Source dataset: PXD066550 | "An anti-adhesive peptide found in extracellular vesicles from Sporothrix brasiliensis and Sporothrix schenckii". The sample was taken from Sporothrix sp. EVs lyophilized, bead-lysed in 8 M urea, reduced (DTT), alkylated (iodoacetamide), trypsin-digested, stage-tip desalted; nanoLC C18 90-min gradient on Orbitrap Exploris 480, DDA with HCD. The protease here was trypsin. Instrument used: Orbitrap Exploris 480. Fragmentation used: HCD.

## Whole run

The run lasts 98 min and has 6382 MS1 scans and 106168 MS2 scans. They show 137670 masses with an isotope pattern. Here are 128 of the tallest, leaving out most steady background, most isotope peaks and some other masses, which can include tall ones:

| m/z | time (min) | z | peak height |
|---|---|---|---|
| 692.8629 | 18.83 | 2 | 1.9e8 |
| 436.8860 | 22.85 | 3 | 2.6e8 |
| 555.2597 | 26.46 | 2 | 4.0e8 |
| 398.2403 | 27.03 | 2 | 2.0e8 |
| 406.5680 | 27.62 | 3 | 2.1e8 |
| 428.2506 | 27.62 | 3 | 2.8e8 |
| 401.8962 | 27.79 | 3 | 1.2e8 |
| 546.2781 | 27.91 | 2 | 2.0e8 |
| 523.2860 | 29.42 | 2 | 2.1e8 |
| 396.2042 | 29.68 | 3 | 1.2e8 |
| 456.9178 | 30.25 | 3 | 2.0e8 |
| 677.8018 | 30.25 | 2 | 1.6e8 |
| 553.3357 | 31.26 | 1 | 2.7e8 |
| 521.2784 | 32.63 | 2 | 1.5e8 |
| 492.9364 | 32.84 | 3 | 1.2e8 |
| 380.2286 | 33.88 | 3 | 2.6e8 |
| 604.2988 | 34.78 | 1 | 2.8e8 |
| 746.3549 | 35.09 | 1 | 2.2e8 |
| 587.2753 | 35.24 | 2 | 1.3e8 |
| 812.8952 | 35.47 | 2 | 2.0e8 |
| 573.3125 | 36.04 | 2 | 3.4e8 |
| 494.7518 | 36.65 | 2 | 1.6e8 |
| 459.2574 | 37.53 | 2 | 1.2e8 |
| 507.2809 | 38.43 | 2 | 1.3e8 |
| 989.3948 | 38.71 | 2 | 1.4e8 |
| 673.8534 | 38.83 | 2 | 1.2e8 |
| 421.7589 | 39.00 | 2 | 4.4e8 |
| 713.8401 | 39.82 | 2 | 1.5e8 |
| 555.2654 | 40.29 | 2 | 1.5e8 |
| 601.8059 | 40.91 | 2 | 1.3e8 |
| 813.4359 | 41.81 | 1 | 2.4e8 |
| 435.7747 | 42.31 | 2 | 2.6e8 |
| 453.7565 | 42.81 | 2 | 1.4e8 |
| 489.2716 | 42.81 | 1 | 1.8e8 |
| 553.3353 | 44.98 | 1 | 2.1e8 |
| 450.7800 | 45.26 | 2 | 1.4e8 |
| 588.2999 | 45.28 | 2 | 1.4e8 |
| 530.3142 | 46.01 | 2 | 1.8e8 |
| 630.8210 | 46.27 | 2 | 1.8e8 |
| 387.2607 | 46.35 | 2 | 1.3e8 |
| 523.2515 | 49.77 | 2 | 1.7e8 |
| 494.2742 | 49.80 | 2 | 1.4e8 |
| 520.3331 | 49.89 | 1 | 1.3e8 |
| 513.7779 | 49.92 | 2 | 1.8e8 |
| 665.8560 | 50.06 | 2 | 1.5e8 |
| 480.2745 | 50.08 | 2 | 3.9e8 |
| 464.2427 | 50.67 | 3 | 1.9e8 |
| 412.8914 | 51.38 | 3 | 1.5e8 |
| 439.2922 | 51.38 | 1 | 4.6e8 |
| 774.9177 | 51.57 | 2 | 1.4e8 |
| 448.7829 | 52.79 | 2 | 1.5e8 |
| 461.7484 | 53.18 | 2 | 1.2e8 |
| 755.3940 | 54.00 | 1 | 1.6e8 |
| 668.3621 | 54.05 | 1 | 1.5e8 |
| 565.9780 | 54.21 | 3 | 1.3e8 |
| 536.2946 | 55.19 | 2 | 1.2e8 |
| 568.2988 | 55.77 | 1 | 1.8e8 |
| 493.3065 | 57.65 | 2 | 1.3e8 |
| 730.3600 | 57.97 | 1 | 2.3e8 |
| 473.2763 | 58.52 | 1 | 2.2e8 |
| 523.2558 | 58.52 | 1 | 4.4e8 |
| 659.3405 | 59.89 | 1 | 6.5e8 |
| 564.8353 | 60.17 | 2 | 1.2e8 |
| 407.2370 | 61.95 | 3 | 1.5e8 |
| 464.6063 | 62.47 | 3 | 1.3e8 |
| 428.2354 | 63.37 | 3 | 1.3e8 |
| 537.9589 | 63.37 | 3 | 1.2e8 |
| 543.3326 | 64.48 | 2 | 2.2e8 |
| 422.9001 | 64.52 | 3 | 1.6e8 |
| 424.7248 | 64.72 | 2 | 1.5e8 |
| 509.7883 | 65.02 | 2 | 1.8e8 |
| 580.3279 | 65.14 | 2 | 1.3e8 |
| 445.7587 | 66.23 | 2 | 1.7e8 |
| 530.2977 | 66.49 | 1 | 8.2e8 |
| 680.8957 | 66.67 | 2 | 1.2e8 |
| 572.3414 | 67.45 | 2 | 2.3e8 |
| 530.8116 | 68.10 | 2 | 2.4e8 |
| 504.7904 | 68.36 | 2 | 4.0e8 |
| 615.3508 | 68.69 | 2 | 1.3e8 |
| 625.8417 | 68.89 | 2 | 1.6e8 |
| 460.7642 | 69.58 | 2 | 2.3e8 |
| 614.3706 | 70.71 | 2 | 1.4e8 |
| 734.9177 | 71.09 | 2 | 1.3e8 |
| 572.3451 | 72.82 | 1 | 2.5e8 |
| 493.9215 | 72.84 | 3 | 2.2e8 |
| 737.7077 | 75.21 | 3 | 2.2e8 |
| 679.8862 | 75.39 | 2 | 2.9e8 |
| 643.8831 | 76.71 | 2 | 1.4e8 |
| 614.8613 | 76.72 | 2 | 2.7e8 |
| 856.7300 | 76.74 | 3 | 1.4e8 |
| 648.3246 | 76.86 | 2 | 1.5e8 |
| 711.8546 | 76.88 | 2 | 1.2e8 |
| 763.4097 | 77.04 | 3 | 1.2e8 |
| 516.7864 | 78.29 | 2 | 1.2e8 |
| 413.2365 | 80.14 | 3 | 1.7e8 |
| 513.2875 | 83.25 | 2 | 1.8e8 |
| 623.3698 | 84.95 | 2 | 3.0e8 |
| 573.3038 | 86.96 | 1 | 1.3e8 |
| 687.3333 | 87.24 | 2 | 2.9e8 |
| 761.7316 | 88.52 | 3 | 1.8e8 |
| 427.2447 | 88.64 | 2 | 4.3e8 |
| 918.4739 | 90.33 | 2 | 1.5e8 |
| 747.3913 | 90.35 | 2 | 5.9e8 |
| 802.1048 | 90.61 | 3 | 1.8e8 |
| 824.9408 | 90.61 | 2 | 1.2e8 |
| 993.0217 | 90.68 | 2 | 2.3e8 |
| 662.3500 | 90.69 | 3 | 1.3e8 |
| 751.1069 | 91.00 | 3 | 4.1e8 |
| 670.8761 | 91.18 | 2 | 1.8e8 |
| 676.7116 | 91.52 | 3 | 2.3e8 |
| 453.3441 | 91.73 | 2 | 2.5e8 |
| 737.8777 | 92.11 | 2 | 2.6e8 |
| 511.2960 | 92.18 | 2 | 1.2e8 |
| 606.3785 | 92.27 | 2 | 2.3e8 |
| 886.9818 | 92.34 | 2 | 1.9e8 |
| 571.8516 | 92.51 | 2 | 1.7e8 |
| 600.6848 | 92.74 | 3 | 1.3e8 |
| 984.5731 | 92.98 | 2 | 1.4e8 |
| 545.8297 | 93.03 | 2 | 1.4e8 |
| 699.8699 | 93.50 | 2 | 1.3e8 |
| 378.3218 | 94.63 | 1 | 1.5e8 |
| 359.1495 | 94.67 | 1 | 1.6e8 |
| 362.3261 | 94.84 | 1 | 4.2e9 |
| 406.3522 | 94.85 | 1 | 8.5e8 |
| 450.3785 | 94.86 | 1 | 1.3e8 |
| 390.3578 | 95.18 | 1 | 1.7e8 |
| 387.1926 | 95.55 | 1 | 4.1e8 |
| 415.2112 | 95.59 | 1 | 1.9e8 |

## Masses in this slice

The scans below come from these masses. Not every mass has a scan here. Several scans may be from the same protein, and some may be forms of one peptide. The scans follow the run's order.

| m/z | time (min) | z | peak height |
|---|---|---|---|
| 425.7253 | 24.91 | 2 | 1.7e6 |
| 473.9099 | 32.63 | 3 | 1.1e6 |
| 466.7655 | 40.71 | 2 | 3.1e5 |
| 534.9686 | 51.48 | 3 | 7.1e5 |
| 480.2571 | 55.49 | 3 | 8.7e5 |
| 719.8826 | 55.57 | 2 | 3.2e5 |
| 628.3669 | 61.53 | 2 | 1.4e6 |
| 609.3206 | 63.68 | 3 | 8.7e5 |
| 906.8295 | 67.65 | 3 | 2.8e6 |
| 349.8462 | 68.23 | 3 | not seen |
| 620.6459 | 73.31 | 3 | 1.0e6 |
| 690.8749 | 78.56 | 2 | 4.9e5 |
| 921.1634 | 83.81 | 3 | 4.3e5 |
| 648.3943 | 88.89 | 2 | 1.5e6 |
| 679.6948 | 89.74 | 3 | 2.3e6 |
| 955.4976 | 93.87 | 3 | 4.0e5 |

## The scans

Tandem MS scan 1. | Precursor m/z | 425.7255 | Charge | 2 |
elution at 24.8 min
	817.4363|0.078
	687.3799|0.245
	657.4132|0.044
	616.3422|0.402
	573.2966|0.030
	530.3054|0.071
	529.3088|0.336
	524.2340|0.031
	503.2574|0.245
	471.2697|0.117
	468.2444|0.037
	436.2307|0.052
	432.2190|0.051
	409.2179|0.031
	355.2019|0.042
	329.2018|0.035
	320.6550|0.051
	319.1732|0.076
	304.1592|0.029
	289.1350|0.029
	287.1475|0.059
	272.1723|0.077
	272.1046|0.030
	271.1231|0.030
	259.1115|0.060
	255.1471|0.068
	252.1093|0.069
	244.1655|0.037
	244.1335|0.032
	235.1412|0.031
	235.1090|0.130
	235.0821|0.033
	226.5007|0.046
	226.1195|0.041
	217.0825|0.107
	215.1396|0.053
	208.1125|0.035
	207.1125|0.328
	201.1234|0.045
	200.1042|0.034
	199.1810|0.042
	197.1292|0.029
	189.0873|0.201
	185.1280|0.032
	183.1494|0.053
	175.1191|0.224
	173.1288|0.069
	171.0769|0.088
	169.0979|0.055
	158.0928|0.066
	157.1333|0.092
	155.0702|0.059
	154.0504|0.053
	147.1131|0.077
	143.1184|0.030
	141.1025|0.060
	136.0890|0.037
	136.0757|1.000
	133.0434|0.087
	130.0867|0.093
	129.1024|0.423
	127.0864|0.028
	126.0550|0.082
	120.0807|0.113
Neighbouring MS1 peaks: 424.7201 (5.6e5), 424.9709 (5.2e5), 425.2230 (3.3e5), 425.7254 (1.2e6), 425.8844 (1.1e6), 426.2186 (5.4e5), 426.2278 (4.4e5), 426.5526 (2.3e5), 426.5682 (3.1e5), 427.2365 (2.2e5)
Marked peaks: 175.12 = y1; 304.16 = y2; 432.22 = y3; 503.26 = y4; 616.34 = y5; 687.38 = y6; 235.11 = b2; 158.09 = y1-NH3; 207.11 = a2; 157.13 = int. AL-CO; 185.13 = int. AL; 200.10 = int. AQ; 136.08 = immonium Y
Ranked matches: {"YALAQER": "high"}
Source protein: BAR domain-containing protein (GVP36, A0ABP0B6U2, Sporothrix eucalyptigena)

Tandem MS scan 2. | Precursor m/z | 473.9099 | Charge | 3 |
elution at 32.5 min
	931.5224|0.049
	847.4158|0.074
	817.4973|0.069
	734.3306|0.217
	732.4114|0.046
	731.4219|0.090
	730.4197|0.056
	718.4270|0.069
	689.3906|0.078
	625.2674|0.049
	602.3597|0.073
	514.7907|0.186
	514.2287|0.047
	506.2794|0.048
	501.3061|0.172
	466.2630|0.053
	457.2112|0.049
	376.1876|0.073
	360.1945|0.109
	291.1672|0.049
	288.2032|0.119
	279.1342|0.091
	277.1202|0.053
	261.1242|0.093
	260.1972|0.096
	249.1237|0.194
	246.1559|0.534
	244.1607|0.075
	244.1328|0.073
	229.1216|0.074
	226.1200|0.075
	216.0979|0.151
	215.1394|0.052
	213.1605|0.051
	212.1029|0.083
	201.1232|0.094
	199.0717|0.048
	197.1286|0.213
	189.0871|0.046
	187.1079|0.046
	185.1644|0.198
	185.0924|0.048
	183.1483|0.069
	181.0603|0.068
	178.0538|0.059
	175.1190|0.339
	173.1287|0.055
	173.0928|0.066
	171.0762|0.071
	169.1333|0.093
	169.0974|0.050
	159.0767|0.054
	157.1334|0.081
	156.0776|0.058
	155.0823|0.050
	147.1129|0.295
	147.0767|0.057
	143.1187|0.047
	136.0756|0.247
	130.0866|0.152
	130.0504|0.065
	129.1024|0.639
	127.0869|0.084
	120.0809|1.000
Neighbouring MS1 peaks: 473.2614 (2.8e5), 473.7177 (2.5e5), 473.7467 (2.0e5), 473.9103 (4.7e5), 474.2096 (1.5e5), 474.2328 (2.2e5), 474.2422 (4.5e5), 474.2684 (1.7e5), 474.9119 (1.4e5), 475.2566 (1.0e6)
Marked peaks: 147.11 = y1; 260.20 = y2; 602.36 = y5; 689.39 = y6; 931.52 = y8; 466.26 = y8++; 514.79 = y9++; 277.12 = b2; 129.10 = y1-H2O; 130.09 = y1-NH3; 506.28 = y9-NH3++; 249.12 = a2; 120.08 = immonium F
Ranked matches: {"FEDPNKSNEVLK": "high"}
Source protein: Kinetochore protein Spc24 (kri1, A0ABP0DG07, Sporothrix epigloea)

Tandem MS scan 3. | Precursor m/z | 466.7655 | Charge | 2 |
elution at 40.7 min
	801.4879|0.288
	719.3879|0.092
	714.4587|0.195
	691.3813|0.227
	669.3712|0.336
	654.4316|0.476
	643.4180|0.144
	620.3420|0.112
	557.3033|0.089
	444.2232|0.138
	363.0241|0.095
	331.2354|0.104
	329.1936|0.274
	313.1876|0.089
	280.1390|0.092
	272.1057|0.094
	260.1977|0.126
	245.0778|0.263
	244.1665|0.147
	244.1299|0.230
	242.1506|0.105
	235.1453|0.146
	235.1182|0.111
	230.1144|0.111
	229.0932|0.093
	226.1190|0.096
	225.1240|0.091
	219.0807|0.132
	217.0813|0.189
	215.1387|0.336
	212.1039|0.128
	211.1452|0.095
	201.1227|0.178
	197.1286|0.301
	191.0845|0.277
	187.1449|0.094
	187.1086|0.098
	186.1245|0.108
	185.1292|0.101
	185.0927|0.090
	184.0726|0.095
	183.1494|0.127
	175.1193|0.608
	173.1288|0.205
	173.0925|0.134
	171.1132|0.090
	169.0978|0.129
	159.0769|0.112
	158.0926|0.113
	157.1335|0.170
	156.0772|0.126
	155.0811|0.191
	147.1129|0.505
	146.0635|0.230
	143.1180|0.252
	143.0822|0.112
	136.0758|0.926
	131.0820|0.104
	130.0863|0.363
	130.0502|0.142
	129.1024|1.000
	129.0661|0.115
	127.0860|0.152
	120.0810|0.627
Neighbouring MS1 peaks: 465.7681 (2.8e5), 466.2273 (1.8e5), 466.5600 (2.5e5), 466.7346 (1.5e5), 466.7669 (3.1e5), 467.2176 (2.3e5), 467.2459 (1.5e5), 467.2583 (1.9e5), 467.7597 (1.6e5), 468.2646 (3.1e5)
Marked peaks: 147.11 = y1; 260.20 = y2; 331.24 = y3; 643.42 = y6; 714.46 = y7; 801.49 = y8; 219.08 = b2; 129.10 = y1-H2O; 130.09 = y1-NH3; 272.11 = b3-H2O; 191.08 = a2
Ranked matches: {"MSAALQAIK": "high"}
Source protein: Kinetochore protein Spc24 (kri1, A0ABP0DG07, Sporothrix epigloea)

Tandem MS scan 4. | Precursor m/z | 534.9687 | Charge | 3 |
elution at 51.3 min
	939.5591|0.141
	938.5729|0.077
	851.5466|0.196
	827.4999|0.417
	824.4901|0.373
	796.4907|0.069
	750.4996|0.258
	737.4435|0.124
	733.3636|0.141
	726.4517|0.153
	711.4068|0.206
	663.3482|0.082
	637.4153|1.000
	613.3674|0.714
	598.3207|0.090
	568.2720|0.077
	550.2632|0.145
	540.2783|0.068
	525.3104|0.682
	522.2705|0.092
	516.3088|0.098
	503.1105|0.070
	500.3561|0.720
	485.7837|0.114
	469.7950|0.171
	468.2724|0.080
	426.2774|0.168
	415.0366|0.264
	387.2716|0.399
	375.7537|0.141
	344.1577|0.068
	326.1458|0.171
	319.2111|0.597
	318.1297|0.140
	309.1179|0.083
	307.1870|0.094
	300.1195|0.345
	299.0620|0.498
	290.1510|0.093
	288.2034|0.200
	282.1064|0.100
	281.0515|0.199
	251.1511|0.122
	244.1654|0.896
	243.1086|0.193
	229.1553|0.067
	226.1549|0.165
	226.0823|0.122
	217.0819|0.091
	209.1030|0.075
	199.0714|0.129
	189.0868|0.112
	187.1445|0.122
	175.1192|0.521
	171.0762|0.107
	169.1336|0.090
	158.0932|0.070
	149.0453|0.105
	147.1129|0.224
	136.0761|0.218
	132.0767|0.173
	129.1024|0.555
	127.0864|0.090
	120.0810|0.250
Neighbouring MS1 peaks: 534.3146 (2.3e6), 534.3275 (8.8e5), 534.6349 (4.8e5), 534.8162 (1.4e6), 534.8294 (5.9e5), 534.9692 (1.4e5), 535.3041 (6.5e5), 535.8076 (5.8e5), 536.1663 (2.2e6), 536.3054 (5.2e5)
Marked peaks: 175.12 = y1; 468.27 = y4; 737.44 = y7; 209.10 = b2; 158.09 = y1-NH3
Ranked matches: {"HAATLGGGSLGVLHGVR selected as M+1": "very low"}
Source protein: Tryptophan synthase (TRP3_1, A0ABP0BJX6, Sporothrix eucalyptigena), if the peptide is right

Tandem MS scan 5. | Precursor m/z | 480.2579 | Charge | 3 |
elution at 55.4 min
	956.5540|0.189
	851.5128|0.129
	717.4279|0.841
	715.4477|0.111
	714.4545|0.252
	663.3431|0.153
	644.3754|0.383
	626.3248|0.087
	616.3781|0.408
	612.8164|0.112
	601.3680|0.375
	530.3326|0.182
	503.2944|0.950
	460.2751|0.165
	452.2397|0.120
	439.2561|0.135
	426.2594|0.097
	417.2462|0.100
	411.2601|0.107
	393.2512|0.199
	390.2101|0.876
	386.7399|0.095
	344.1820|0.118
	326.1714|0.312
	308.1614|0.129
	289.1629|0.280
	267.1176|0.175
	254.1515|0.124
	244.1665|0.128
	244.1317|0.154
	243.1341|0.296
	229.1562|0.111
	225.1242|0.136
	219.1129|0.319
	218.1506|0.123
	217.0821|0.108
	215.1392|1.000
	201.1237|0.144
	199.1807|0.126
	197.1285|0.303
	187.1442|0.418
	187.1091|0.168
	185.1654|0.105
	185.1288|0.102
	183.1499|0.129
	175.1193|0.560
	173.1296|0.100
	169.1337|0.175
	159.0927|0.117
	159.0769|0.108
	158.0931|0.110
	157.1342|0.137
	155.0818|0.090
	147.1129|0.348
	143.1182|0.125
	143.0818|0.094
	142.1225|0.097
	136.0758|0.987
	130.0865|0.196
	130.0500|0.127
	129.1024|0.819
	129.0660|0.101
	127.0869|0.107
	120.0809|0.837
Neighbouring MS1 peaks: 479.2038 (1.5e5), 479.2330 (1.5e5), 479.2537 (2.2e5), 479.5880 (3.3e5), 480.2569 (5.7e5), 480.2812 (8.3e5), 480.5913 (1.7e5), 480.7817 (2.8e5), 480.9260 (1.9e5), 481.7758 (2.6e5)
Marked peaks: 175.12 = y1; 417.25 = y3; 530.33 = y4; 601.37 = y5; 714.45 = y6; 851.51 = y7; 426.26 = y7++; 612.82 = y10++; 663.34 = y11++; 215.14 = b2; 158.09 = y1-NH3; 197.13 = b2-H2O; 187.14 = a2
Ranked matches: {"LTDEEHIAILER": "high"}
Source protein: Potassium transport protein (TRK1, A0ABP0DFV4, Sporothrix epigloea)

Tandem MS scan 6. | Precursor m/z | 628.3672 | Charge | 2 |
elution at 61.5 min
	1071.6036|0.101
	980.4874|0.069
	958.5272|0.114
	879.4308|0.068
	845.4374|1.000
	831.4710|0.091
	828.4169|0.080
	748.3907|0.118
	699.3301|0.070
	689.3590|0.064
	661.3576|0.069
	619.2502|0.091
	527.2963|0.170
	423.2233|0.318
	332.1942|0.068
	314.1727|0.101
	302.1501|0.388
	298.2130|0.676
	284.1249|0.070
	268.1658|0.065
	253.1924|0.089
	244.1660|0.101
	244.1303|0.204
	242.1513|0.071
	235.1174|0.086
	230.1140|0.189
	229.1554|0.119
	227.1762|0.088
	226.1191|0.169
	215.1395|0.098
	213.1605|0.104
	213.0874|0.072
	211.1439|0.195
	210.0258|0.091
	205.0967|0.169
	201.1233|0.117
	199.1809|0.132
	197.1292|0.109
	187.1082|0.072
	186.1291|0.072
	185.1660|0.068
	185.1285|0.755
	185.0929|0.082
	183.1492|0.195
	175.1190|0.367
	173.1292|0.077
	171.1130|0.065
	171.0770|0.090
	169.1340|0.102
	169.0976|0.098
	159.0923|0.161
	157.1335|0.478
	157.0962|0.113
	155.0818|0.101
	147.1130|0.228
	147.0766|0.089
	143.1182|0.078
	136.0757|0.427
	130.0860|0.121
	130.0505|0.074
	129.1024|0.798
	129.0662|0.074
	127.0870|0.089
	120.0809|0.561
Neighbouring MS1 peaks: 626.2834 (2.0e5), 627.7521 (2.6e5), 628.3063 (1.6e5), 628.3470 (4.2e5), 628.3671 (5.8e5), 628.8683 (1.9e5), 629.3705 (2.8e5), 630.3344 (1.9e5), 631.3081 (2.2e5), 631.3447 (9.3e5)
Marked peaks: 147.11 = y1; 332.19 = y3; 661.36 = y6; 748.39 = y7; 845.44 = y8; 423.22 = y8++; 958.53 = y9; 1071.60 = y10; 185.13 = b2; 298.21 = b3; 129.10 = y1-H2O; 130.09 = y1-NH3; 201.12 = y2-NH3; 828.42 = y8-NH3; 527.30 = y10-H2O++; 157.13 = a2
Ranked matches: {"AILLPSESLNAK": "high"}
Source protein: Potassium transport protein (TRK1, A0ABP0DFV4, Sporothrix epigloea)

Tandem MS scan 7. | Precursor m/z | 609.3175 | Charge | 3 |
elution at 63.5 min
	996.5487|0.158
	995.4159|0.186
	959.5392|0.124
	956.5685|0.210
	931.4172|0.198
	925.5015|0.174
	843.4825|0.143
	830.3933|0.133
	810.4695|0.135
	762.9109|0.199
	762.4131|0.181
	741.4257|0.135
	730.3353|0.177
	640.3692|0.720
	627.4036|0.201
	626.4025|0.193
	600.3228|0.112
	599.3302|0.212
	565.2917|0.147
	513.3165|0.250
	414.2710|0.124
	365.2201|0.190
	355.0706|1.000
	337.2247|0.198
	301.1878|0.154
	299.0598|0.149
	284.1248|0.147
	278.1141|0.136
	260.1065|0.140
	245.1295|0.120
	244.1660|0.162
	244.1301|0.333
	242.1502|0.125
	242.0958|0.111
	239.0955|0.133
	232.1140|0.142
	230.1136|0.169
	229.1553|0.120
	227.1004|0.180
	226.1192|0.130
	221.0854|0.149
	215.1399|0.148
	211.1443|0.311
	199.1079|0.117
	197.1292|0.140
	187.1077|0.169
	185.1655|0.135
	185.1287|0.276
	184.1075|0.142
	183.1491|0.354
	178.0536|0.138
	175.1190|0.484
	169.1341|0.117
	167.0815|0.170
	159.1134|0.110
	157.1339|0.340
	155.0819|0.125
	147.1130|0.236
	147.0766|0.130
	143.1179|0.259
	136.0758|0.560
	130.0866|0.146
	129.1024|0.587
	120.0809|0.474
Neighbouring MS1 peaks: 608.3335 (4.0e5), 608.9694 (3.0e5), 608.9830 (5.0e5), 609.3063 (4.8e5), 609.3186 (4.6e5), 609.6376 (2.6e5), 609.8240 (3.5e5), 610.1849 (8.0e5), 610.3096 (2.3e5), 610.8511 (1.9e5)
Marked peaks: 147.11 = y1; 244.17 = y2; 301.19 = y3; 414.27 = y4; 640.37 = y6; 810.47 = y8; 925.50 = y9; 996.55 = y10; 762.91 = y15++; 730.34 = b7; 129.10 = y1-H2O; 130.09 = y1-NH3; 284.12 = b3-NH3
Ranked matches: {"GDKDVQSVADGLPELGPK selected as M+1": "high"}
Source protein: Tryptophan synthase (TRP3_1, A0ABP0BJX6, Sporothrix eucalyptigena)

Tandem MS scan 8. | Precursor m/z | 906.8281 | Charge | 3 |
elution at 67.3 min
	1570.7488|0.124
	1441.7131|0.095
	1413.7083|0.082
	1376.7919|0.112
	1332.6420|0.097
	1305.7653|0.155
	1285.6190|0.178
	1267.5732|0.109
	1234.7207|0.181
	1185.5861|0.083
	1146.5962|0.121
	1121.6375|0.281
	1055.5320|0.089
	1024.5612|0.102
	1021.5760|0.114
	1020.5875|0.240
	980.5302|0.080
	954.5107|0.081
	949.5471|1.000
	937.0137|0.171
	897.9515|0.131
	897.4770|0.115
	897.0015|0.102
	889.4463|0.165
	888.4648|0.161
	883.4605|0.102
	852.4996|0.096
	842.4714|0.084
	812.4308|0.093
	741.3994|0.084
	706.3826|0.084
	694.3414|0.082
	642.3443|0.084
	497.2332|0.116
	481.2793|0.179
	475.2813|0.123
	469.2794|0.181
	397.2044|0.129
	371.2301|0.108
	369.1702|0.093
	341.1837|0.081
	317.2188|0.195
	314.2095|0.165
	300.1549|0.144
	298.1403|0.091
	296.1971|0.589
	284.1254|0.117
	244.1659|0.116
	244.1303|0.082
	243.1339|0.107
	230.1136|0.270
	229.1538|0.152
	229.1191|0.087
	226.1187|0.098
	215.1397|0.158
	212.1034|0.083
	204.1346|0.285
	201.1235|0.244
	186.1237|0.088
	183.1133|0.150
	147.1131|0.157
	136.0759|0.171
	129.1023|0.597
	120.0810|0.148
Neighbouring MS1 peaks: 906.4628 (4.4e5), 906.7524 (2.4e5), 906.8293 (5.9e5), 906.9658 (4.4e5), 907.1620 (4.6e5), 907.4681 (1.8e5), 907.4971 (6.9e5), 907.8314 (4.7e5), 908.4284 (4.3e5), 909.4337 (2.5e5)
Marked peaks: 147.11 = y1; 244.17 = y2; 469.28 = y4; 852.50 = y8; 949.55 = y9; 475.28 = y9++; 1020.59 = y10; 1121.64 = y11; 1234.72 = y12; 1305.77 = y13; 1376.79 = y14; 937.01 = y19++; 980.53 = y20++; 1146.60 = y24++; 201.12 = b2; 314.21 = b3; 1413.71 = b15; 129.10 = y1-H2O; 183.11 = b2-H2O; 296.20 = b3-H2O; 215.14 = int. TL; 226.12 = int. PQ; 298.14 = int. PAE; 481.28 = int. PPSAK; 497.23 = int. PAEAQ
Ranked matches: {"VTLLSSASSPAEAQAALTAPPSAKPQPK": "high"}
Source protein: BAR domain-containing protein (GVP36, A0ABP0B6U2, Sporothrix eucalyptigena)

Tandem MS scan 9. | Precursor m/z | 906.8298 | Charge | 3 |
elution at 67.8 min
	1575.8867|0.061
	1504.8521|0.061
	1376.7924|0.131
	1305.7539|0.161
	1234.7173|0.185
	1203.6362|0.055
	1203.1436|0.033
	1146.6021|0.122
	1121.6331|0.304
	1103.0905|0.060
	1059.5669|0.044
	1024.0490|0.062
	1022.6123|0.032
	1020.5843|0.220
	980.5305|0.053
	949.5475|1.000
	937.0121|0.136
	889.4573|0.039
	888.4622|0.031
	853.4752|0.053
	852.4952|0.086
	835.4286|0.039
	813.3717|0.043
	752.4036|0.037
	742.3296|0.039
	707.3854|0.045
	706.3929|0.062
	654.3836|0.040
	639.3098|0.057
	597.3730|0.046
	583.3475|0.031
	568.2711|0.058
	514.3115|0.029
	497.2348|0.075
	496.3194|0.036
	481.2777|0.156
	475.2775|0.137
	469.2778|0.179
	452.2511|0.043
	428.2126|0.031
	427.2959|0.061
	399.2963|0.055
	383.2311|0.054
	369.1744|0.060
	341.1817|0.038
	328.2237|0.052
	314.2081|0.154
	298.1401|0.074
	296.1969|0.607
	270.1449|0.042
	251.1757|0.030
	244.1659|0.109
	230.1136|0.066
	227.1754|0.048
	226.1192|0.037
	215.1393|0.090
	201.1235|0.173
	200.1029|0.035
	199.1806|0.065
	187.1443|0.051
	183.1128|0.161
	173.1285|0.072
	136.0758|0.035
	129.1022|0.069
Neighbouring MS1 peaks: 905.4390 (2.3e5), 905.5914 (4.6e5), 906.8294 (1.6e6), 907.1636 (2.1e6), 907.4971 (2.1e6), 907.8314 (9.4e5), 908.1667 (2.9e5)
Same precursor as scan 8. The peaks in common include scan 8's y10, y11, y12, y13, y14, y19++, y20++ and y24++.
Marked peaks: 244.17 = y2; 469.28 = y4; 597.37 = y5; 852.50 = y8; 949.55 = y9; 475.28 = y9++; 1020.58 = y10; 1121.63 = y11; 1234.72 = y12; 1305.75 = y13; 1376.79 = y14; 1504.85 = y15; 1575.89 = y16; 937.01 = y19++; 980.53 = y20++; 1024.05 = y21++; 1059.57 = y22++; 1103.09 = y23++; 1146.60 = y24++; 1203.14 = y25++; 201.12 = b2; 314.21 = b3; 427.30 = b4; 129.10 = y1-H2O; 452.25 = y4-NH3; 183.11 = b2-H2O; 296.20 = b3-H2O; 583.35 = b6-H2O; 654.38 = b7-H2O; 173.13 = a2; 399.30 = a4; 187.14 = int. TL-CO; 199.18 = int. LL-CO; 200.10 = int. AQ; 215.14 = int. TL; 226.12 = int. PQ; 227.18 = int. LL; 270.14 = int. TAP; 298.14 = int. PAE; 328.22 = int. TLL; 369.17 = int. PAEA; 383.23 = int. LTAP; 481.28 = int. PPSAK; 497.23 = int. PAEAQ; 568.27 = int. PAEAQA; 1203.64 = y25++ 13C
Ranked matches: {"VTLLSSASSPAEAQAALTAPPSAKPQPK": "high"}
Source protein: BAR domain-containing protein (GVP36, A0ABP0B6U2, Sporothrix eucalyptigena)

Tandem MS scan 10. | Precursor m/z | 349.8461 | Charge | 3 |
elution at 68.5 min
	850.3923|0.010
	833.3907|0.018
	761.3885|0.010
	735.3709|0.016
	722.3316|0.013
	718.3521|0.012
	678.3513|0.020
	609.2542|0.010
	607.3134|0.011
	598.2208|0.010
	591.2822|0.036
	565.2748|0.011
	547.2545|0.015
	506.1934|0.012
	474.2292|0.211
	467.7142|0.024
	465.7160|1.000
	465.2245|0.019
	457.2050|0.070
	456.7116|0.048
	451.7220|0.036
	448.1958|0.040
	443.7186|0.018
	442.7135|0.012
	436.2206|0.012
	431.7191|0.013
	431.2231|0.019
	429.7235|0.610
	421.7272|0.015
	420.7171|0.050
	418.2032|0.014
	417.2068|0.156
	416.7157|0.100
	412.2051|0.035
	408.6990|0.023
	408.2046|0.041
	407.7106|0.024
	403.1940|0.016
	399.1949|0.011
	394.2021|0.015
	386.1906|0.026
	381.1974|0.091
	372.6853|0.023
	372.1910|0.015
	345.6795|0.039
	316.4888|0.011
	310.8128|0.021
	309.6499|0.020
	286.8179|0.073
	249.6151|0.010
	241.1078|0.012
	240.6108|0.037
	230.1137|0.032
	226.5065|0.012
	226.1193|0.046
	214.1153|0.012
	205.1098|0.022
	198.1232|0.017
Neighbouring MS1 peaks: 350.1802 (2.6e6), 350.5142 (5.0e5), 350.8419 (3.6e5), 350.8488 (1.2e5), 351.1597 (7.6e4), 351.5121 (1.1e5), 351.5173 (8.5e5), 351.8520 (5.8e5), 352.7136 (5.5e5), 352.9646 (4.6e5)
Marked peaks: no assignments
Ranked matches: none found

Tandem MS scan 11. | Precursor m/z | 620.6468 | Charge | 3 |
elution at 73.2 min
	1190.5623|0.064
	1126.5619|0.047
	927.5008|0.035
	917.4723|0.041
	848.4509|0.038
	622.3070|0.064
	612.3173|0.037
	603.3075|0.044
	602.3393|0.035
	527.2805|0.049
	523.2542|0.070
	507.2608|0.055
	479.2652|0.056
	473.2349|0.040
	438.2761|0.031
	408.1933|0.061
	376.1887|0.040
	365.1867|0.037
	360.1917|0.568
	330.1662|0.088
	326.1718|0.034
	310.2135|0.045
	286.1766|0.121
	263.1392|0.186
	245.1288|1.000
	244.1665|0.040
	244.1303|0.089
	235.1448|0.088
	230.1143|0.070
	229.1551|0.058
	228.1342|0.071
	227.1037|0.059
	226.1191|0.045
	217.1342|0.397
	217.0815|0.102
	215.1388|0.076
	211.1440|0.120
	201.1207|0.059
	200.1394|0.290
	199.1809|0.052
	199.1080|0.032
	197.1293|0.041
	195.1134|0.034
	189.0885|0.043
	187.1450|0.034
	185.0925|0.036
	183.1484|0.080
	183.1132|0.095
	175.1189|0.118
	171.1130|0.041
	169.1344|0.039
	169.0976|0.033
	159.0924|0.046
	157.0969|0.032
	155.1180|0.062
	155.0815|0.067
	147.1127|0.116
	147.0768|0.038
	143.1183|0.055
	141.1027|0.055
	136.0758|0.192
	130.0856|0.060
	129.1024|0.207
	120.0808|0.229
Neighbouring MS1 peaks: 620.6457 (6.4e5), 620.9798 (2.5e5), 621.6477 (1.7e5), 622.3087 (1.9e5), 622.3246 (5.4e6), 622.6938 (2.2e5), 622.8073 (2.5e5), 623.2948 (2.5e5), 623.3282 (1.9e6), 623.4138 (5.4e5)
Marked peaks: 147.11 = y1; 438.28 = y3; 1190.56 = y9; 228.13 = b2; 129.10 = y1-H2O; 130.09 = y1-NH3; 200.14 = a2; 136.08 = immonium Y
Ranked matches: {"NLSELINAQM[Oxidation]EYYKK": "very low"}
Source protein: BAR domain-containing protein (GVP36, A0ABP0B6U2, Sporothrix eucalyptigena), if the peptide is right

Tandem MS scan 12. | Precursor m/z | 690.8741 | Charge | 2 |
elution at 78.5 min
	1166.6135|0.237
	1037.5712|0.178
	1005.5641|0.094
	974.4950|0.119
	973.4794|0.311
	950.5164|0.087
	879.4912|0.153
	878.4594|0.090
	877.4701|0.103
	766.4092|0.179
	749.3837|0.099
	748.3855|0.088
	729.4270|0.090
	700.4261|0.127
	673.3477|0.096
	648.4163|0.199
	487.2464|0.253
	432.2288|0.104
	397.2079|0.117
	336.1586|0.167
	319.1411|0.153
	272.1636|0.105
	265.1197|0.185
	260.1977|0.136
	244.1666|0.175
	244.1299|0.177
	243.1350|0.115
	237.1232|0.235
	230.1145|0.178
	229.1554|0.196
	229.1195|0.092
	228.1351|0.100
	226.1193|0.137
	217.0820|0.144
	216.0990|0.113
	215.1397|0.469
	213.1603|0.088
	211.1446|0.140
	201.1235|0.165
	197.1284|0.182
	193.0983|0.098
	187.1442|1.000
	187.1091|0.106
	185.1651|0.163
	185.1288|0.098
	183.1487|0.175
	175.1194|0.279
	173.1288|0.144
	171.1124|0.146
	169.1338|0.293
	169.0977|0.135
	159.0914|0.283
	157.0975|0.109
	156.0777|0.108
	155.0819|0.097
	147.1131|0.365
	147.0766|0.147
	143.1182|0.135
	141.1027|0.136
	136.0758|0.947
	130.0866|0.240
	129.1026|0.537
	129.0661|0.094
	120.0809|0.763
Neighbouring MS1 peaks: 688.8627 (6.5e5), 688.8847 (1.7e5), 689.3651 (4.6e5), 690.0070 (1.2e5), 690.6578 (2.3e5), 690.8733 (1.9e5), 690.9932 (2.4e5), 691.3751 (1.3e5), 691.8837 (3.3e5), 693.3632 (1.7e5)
Marked peaks: 147.11 = y1; 397.21 = y3; 766.41 = y6; 879.49 = y7; 950.52 = y8; 1037.57 = y9; 1166.61 = y10; 215.14 = b2; 129.10 = y1-H2O; 130.09 = y1-NH3; 748.39 = y6-H2O; 749.38 = y6-NH3; 197.13 = b2-H2O; 187.14 = a2; 136.08 = immonium Y
Ranked matches: {"TLESAIQQLSYK": "high"}
Source protein: MOZ protein represents a chromatin-associated acetyltransferase (SEUCBS140593_004139, A0ABP0BKP9, Sporothrix eucalyptigena)

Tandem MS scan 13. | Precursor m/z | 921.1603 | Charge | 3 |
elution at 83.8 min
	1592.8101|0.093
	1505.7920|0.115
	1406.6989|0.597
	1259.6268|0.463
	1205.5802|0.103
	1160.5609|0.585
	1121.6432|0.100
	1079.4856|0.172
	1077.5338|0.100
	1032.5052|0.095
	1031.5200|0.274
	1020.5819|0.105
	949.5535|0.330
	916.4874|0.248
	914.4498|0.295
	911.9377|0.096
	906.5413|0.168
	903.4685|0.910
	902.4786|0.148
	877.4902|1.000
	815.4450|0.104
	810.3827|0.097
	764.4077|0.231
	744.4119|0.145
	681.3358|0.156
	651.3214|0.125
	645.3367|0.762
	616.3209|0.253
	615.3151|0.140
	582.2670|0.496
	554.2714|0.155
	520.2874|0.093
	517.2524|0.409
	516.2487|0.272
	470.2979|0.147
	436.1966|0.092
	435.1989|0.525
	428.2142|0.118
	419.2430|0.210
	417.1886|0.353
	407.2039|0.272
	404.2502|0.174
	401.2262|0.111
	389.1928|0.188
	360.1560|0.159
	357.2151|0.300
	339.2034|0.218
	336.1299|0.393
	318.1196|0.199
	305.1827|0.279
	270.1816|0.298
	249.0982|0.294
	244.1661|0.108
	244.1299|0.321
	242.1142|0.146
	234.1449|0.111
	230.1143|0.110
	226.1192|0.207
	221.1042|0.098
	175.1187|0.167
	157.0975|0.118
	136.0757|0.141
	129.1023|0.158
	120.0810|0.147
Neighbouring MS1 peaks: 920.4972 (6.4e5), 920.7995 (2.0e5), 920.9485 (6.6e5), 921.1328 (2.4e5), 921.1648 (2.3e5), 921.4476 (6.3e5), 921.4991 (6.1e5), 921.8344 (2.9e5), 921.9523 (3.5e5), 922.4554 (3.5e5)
Marked peaks: 244.17 = y2; 949.55 = y9; 1020.58 = y10; 1121.64 = y11; 244.13 = b2; 357.22 = b3; 470.30 = b4; 129.10 = y1-H2O; 744.41 = y15-NH3++; 226.12 = b2-H2O; 339.20 = b3-H2O
Ranked matches: {"[Carbamyl]-VTLLSSASSPAEAQAALTAPPSAKPQPK": "very low"}
Source protein: BAR domain-containing protein (GVP36, A0ABP0B6U2, Sporothrix eucalyptigena), if the peptide is right

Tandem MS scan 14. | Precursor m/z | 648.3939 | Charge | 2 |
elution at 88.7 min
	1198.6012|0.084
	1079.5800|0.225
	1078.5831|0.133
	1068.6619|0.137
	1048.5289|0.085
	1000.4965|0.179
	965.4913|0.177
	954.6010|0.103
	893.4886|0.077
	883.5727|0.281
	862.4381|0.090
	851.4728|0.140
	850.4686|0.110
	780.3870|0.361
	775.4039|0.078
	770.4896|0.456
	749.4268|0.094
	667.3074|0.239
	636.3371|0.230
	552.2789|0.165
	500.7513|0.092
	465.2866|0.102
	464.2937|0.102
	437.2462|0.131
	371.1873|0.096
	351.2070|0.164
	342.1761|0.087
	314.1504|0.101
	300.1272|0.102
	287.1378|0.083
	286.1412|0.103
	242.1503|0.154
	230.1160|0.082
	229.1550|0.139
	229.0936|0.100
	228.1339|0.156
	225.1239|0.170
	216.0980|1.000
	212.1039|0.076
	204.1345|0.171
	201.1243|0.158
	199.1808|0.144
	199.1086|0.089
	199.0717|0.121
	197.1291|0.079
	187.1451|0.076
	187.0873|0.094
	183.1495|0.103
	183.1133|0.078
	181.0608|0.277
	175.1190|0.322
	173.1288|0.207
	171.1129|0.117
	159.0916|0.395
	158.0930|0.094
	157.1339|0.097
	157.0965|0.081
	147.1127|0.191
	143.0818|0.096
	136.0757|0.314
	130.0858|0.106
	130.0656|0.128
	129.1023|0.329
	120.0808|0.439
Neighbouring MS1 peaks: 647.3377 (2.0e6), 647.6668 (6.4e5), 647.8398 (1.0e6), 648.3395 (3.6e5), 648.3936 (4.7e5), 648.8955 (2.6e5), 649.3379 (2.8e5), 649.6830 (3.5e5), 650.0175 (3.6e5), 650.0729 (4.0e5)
Marked peaks: 175.12 = y1; 770.49 = y7; 883.57 = y8; 954.60 = y9; 1068.66 = y10; 228.13 = b2; 342.18 = b3; 158.09 = y1-NH3
Ranked matches: {"INNALGQLLLAR": "fairly high"}
Source protein: Tryptophan synthase (TRP3_1, A0ABP0BJX6, Sporothrix eucalyptigena)
Further peaks fit a co-eluting peptide: SQLDTLGDLFGK (2+, m/z 647.34): 147.11 = y1; 204.13 = y2; 216.10 = b2; 636.34 = y6; 850.47 = y8; 965.49 = y9; 1078.58 = y10

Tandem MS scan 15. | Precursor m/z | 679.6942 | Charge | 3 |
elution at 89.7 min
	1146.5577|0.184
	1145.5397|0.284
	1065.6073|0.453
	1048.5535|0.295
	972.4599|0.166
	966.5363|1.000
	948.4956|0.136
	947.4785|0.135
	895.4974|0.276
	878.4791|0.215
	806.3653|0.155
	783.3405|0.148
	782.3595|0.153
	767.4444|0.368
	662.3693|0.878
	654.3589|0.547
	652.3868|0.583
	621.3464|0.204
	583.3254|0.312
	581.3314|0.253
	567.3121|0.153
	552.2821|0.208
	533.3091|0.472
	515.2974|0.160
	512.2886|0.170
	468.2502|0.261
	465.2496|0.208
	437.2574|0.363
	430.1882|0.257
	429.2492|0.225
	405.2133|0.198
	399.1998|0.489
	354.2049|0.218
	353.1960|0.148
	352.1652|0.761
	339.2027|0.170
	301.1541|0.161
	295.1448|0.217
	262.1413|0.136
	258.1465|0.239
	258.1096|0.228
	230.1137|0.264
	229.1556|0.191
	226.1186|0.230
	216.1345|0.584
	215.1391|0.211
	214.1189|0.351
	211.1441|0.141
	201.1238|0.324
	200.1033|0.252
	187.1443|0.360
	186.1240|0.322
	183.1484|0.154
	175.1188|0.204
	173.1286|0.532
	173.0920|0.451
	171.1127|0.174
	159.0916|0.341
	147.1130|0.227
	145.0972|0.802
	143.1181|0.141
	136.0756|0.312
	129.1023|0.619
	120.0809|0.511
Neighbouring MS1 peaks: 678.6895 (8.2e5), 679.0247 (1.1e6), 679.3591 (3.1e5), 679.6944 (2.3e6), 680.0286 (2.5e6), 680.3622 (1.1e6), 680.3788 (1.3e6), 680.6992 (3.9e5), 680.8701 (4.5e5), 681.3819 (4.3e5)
Marked peaks: 147.11 = y1; 262.14 = y2; 399.20 = y3; 200.10 = y3++; 512.29 = y4; 583.33 = y5; 654.36 = y6; 767.44 = y7; 895.50 = y8; 966.54 = y9; 1065.61 = y10; 533.31 = y10++; 173.09 = b2; 301.15 = b3; 430.19 = b4; 972.46 = b9; 129.10 = y1-H2O; 878.48 = y8-NH3; 581.33 = y11-NH3++; 145.10 = a2
Ranked matches: {"TAQELDSNLVAQLAALHDK": "high"}
Source protein: Tryptophan synthase (TRP3_1, A0ABP0BJX6, Sporothrix eucalyptigena)

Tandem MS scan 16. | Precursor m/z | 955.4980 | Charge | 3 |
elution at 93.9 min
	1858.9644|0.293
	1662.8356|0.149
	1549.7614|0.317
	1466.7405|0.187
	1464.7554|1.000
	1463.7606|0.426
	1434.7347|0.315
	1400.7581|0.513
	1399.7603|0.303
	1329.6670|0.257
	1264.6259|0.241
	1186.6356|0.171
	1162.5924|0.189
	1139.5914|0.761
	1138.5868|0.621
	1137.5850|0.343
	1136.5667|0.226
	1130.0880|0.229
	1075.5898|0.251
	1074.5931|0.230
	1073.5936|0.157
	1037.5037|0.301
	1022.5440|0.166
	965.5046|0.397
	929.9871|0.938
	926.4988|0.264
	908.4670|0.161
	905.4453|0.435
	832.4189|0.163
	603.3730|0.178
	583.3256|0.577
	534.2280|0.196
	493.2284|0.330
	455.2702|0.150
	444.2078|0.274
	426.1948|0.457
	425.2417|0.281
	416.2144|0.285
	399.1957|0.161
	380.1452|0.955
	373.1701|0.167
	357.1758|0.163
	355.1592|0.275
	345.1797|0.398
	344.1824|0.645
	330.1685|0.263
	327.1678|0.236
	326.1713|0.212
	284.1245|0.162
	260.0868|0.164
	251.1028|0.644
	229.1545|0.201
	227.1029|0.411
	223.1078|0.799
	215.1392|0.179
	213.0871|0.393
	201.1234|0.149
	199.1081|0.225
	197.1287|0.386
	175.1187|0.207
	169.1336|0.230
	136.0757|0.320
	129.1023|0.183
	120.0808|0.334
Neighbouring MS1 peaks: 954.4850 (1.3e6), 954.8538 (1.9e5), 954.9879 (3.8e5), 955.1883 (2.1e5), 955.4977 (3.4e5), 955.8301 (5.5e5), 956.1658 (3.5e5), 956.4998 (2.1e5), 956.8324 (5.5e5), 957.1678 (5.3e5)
Marked peaks: 908.47 = y7; 1037.50 = y8; 1136.57 = y9; 1264.63 = y10; 1434.73 = y12; 1549.76 = y13; 1662.84 = y14; 1858.96 = y16; 929.99 = y16++; 965.50 = y17++; 1130.09 = y20++; 1186.64 = y21++; 251.10 = b2; 380.15 = b3; 493.23 = b4; 129.10 = y1-H2O; 223.11 = a2; 330.17 = int. LSE; 357.18 = int. QVE; 425.24 = int. PVID; 136.08 = immonium Y
Ranked matches: {"SYEILSELAPVIDGLQVEQEANYRK": "high"}
Source protein: a variant or close relative of BAR domain-containing protein (GVP36, A0ABP0B6U2, Sporothrix eucalyptigena)

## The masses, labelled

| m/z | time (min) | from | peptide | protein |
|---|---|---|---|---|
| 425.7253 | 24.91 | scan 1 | YALAQER | GVP36 |
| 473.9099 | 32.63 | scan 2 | FEDPNKSNEVLK | kri1 |
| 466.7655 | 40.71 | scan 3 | MSAALQAIK | kri1 |
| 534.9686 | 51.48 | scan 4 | HAATLGGGSLGVLHGVR selected as M+1 (only a guess) | Tryptophan synthase (A0ABP0BJX6), if the peptide is right |
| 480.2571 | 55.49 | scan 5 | LTDEEHIAILER | TRK1 |
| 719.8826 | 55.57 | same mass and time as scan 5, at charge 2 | LTDEEHIAILER | TRK1 |
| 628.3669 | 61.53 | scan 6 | AILLPSESLNAK | TRK1 |
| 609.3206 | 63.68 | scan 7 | GDKDVQSVADGLPELGPK selected as M+1 | Tryptophan synthase (A0ABP0BJX6) |
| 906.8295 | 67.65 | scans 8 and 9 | VTLLSSASSPAEAQAALTAPPSAKPQPK | GVP36 |
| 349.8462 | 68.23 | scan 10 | unknown | - |
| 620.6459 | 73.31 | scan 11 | NLSELINAQM[Oxidation]EYYKK (only a guess) | GVP36, if the peptide is right |
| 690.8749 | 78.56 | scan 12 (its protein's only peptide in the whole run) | TLESAIQQLSYK | MOZ protein represents a chromatin-associated acetyltransferase (A0ABP0BKP9) (rests on one peptide) |
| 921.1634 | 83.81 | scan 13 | [Carbamyl]-VTLLSSASSPAEAQAALTAPPSAKPQPK (only a guess) | GVP36, if the peptide is right |
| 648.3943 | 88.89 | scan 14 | INNALGQLLLAR | Tryptophan synthase (A0ABP0BJX6) |
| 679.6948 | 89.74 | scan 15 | TAQELDSNLVAQLAALHDK | Tryptophan synthase (A0ABP0BJX6) |
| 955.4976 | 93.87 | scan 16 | SYEILSELAPVIDGLQVEQEANYRK | a variant or close relative of GVP36 |

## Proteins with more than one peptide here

- Scans 1, 8, 9 and 16: 3 peptides of BAR domain-containing protein (GVP36, A0ABP0B6U2, Sporothrix eucalyptigena) or of its close relatives. Scans 11 and 13 may belong here too.
- Scans 2 and 3: 2 peptides of Kinetochore protein Spc24 (kri1, A0ABP0DG07, Sporothrix epigloea). These scans cover residues 134-142 and 344-355 of its 728 residues.
- Scans 5 and 6: 2 peptides of Potassium transport protein (TRK1, A0ABP0DFV4, Sporothrix epigloea). These scans cover residues 246-257 and 820-831 of its 943 residues.
- Scans 7, 14 and 15: 3 peptides of Tryptophan synthase (TRP3_1, A0ABP0BJX6, Sporothrix eucalyptigena). These scans cover residues 298-316, 400-411 and 691-708 of its 715 residues. Scan 4 may belong here too.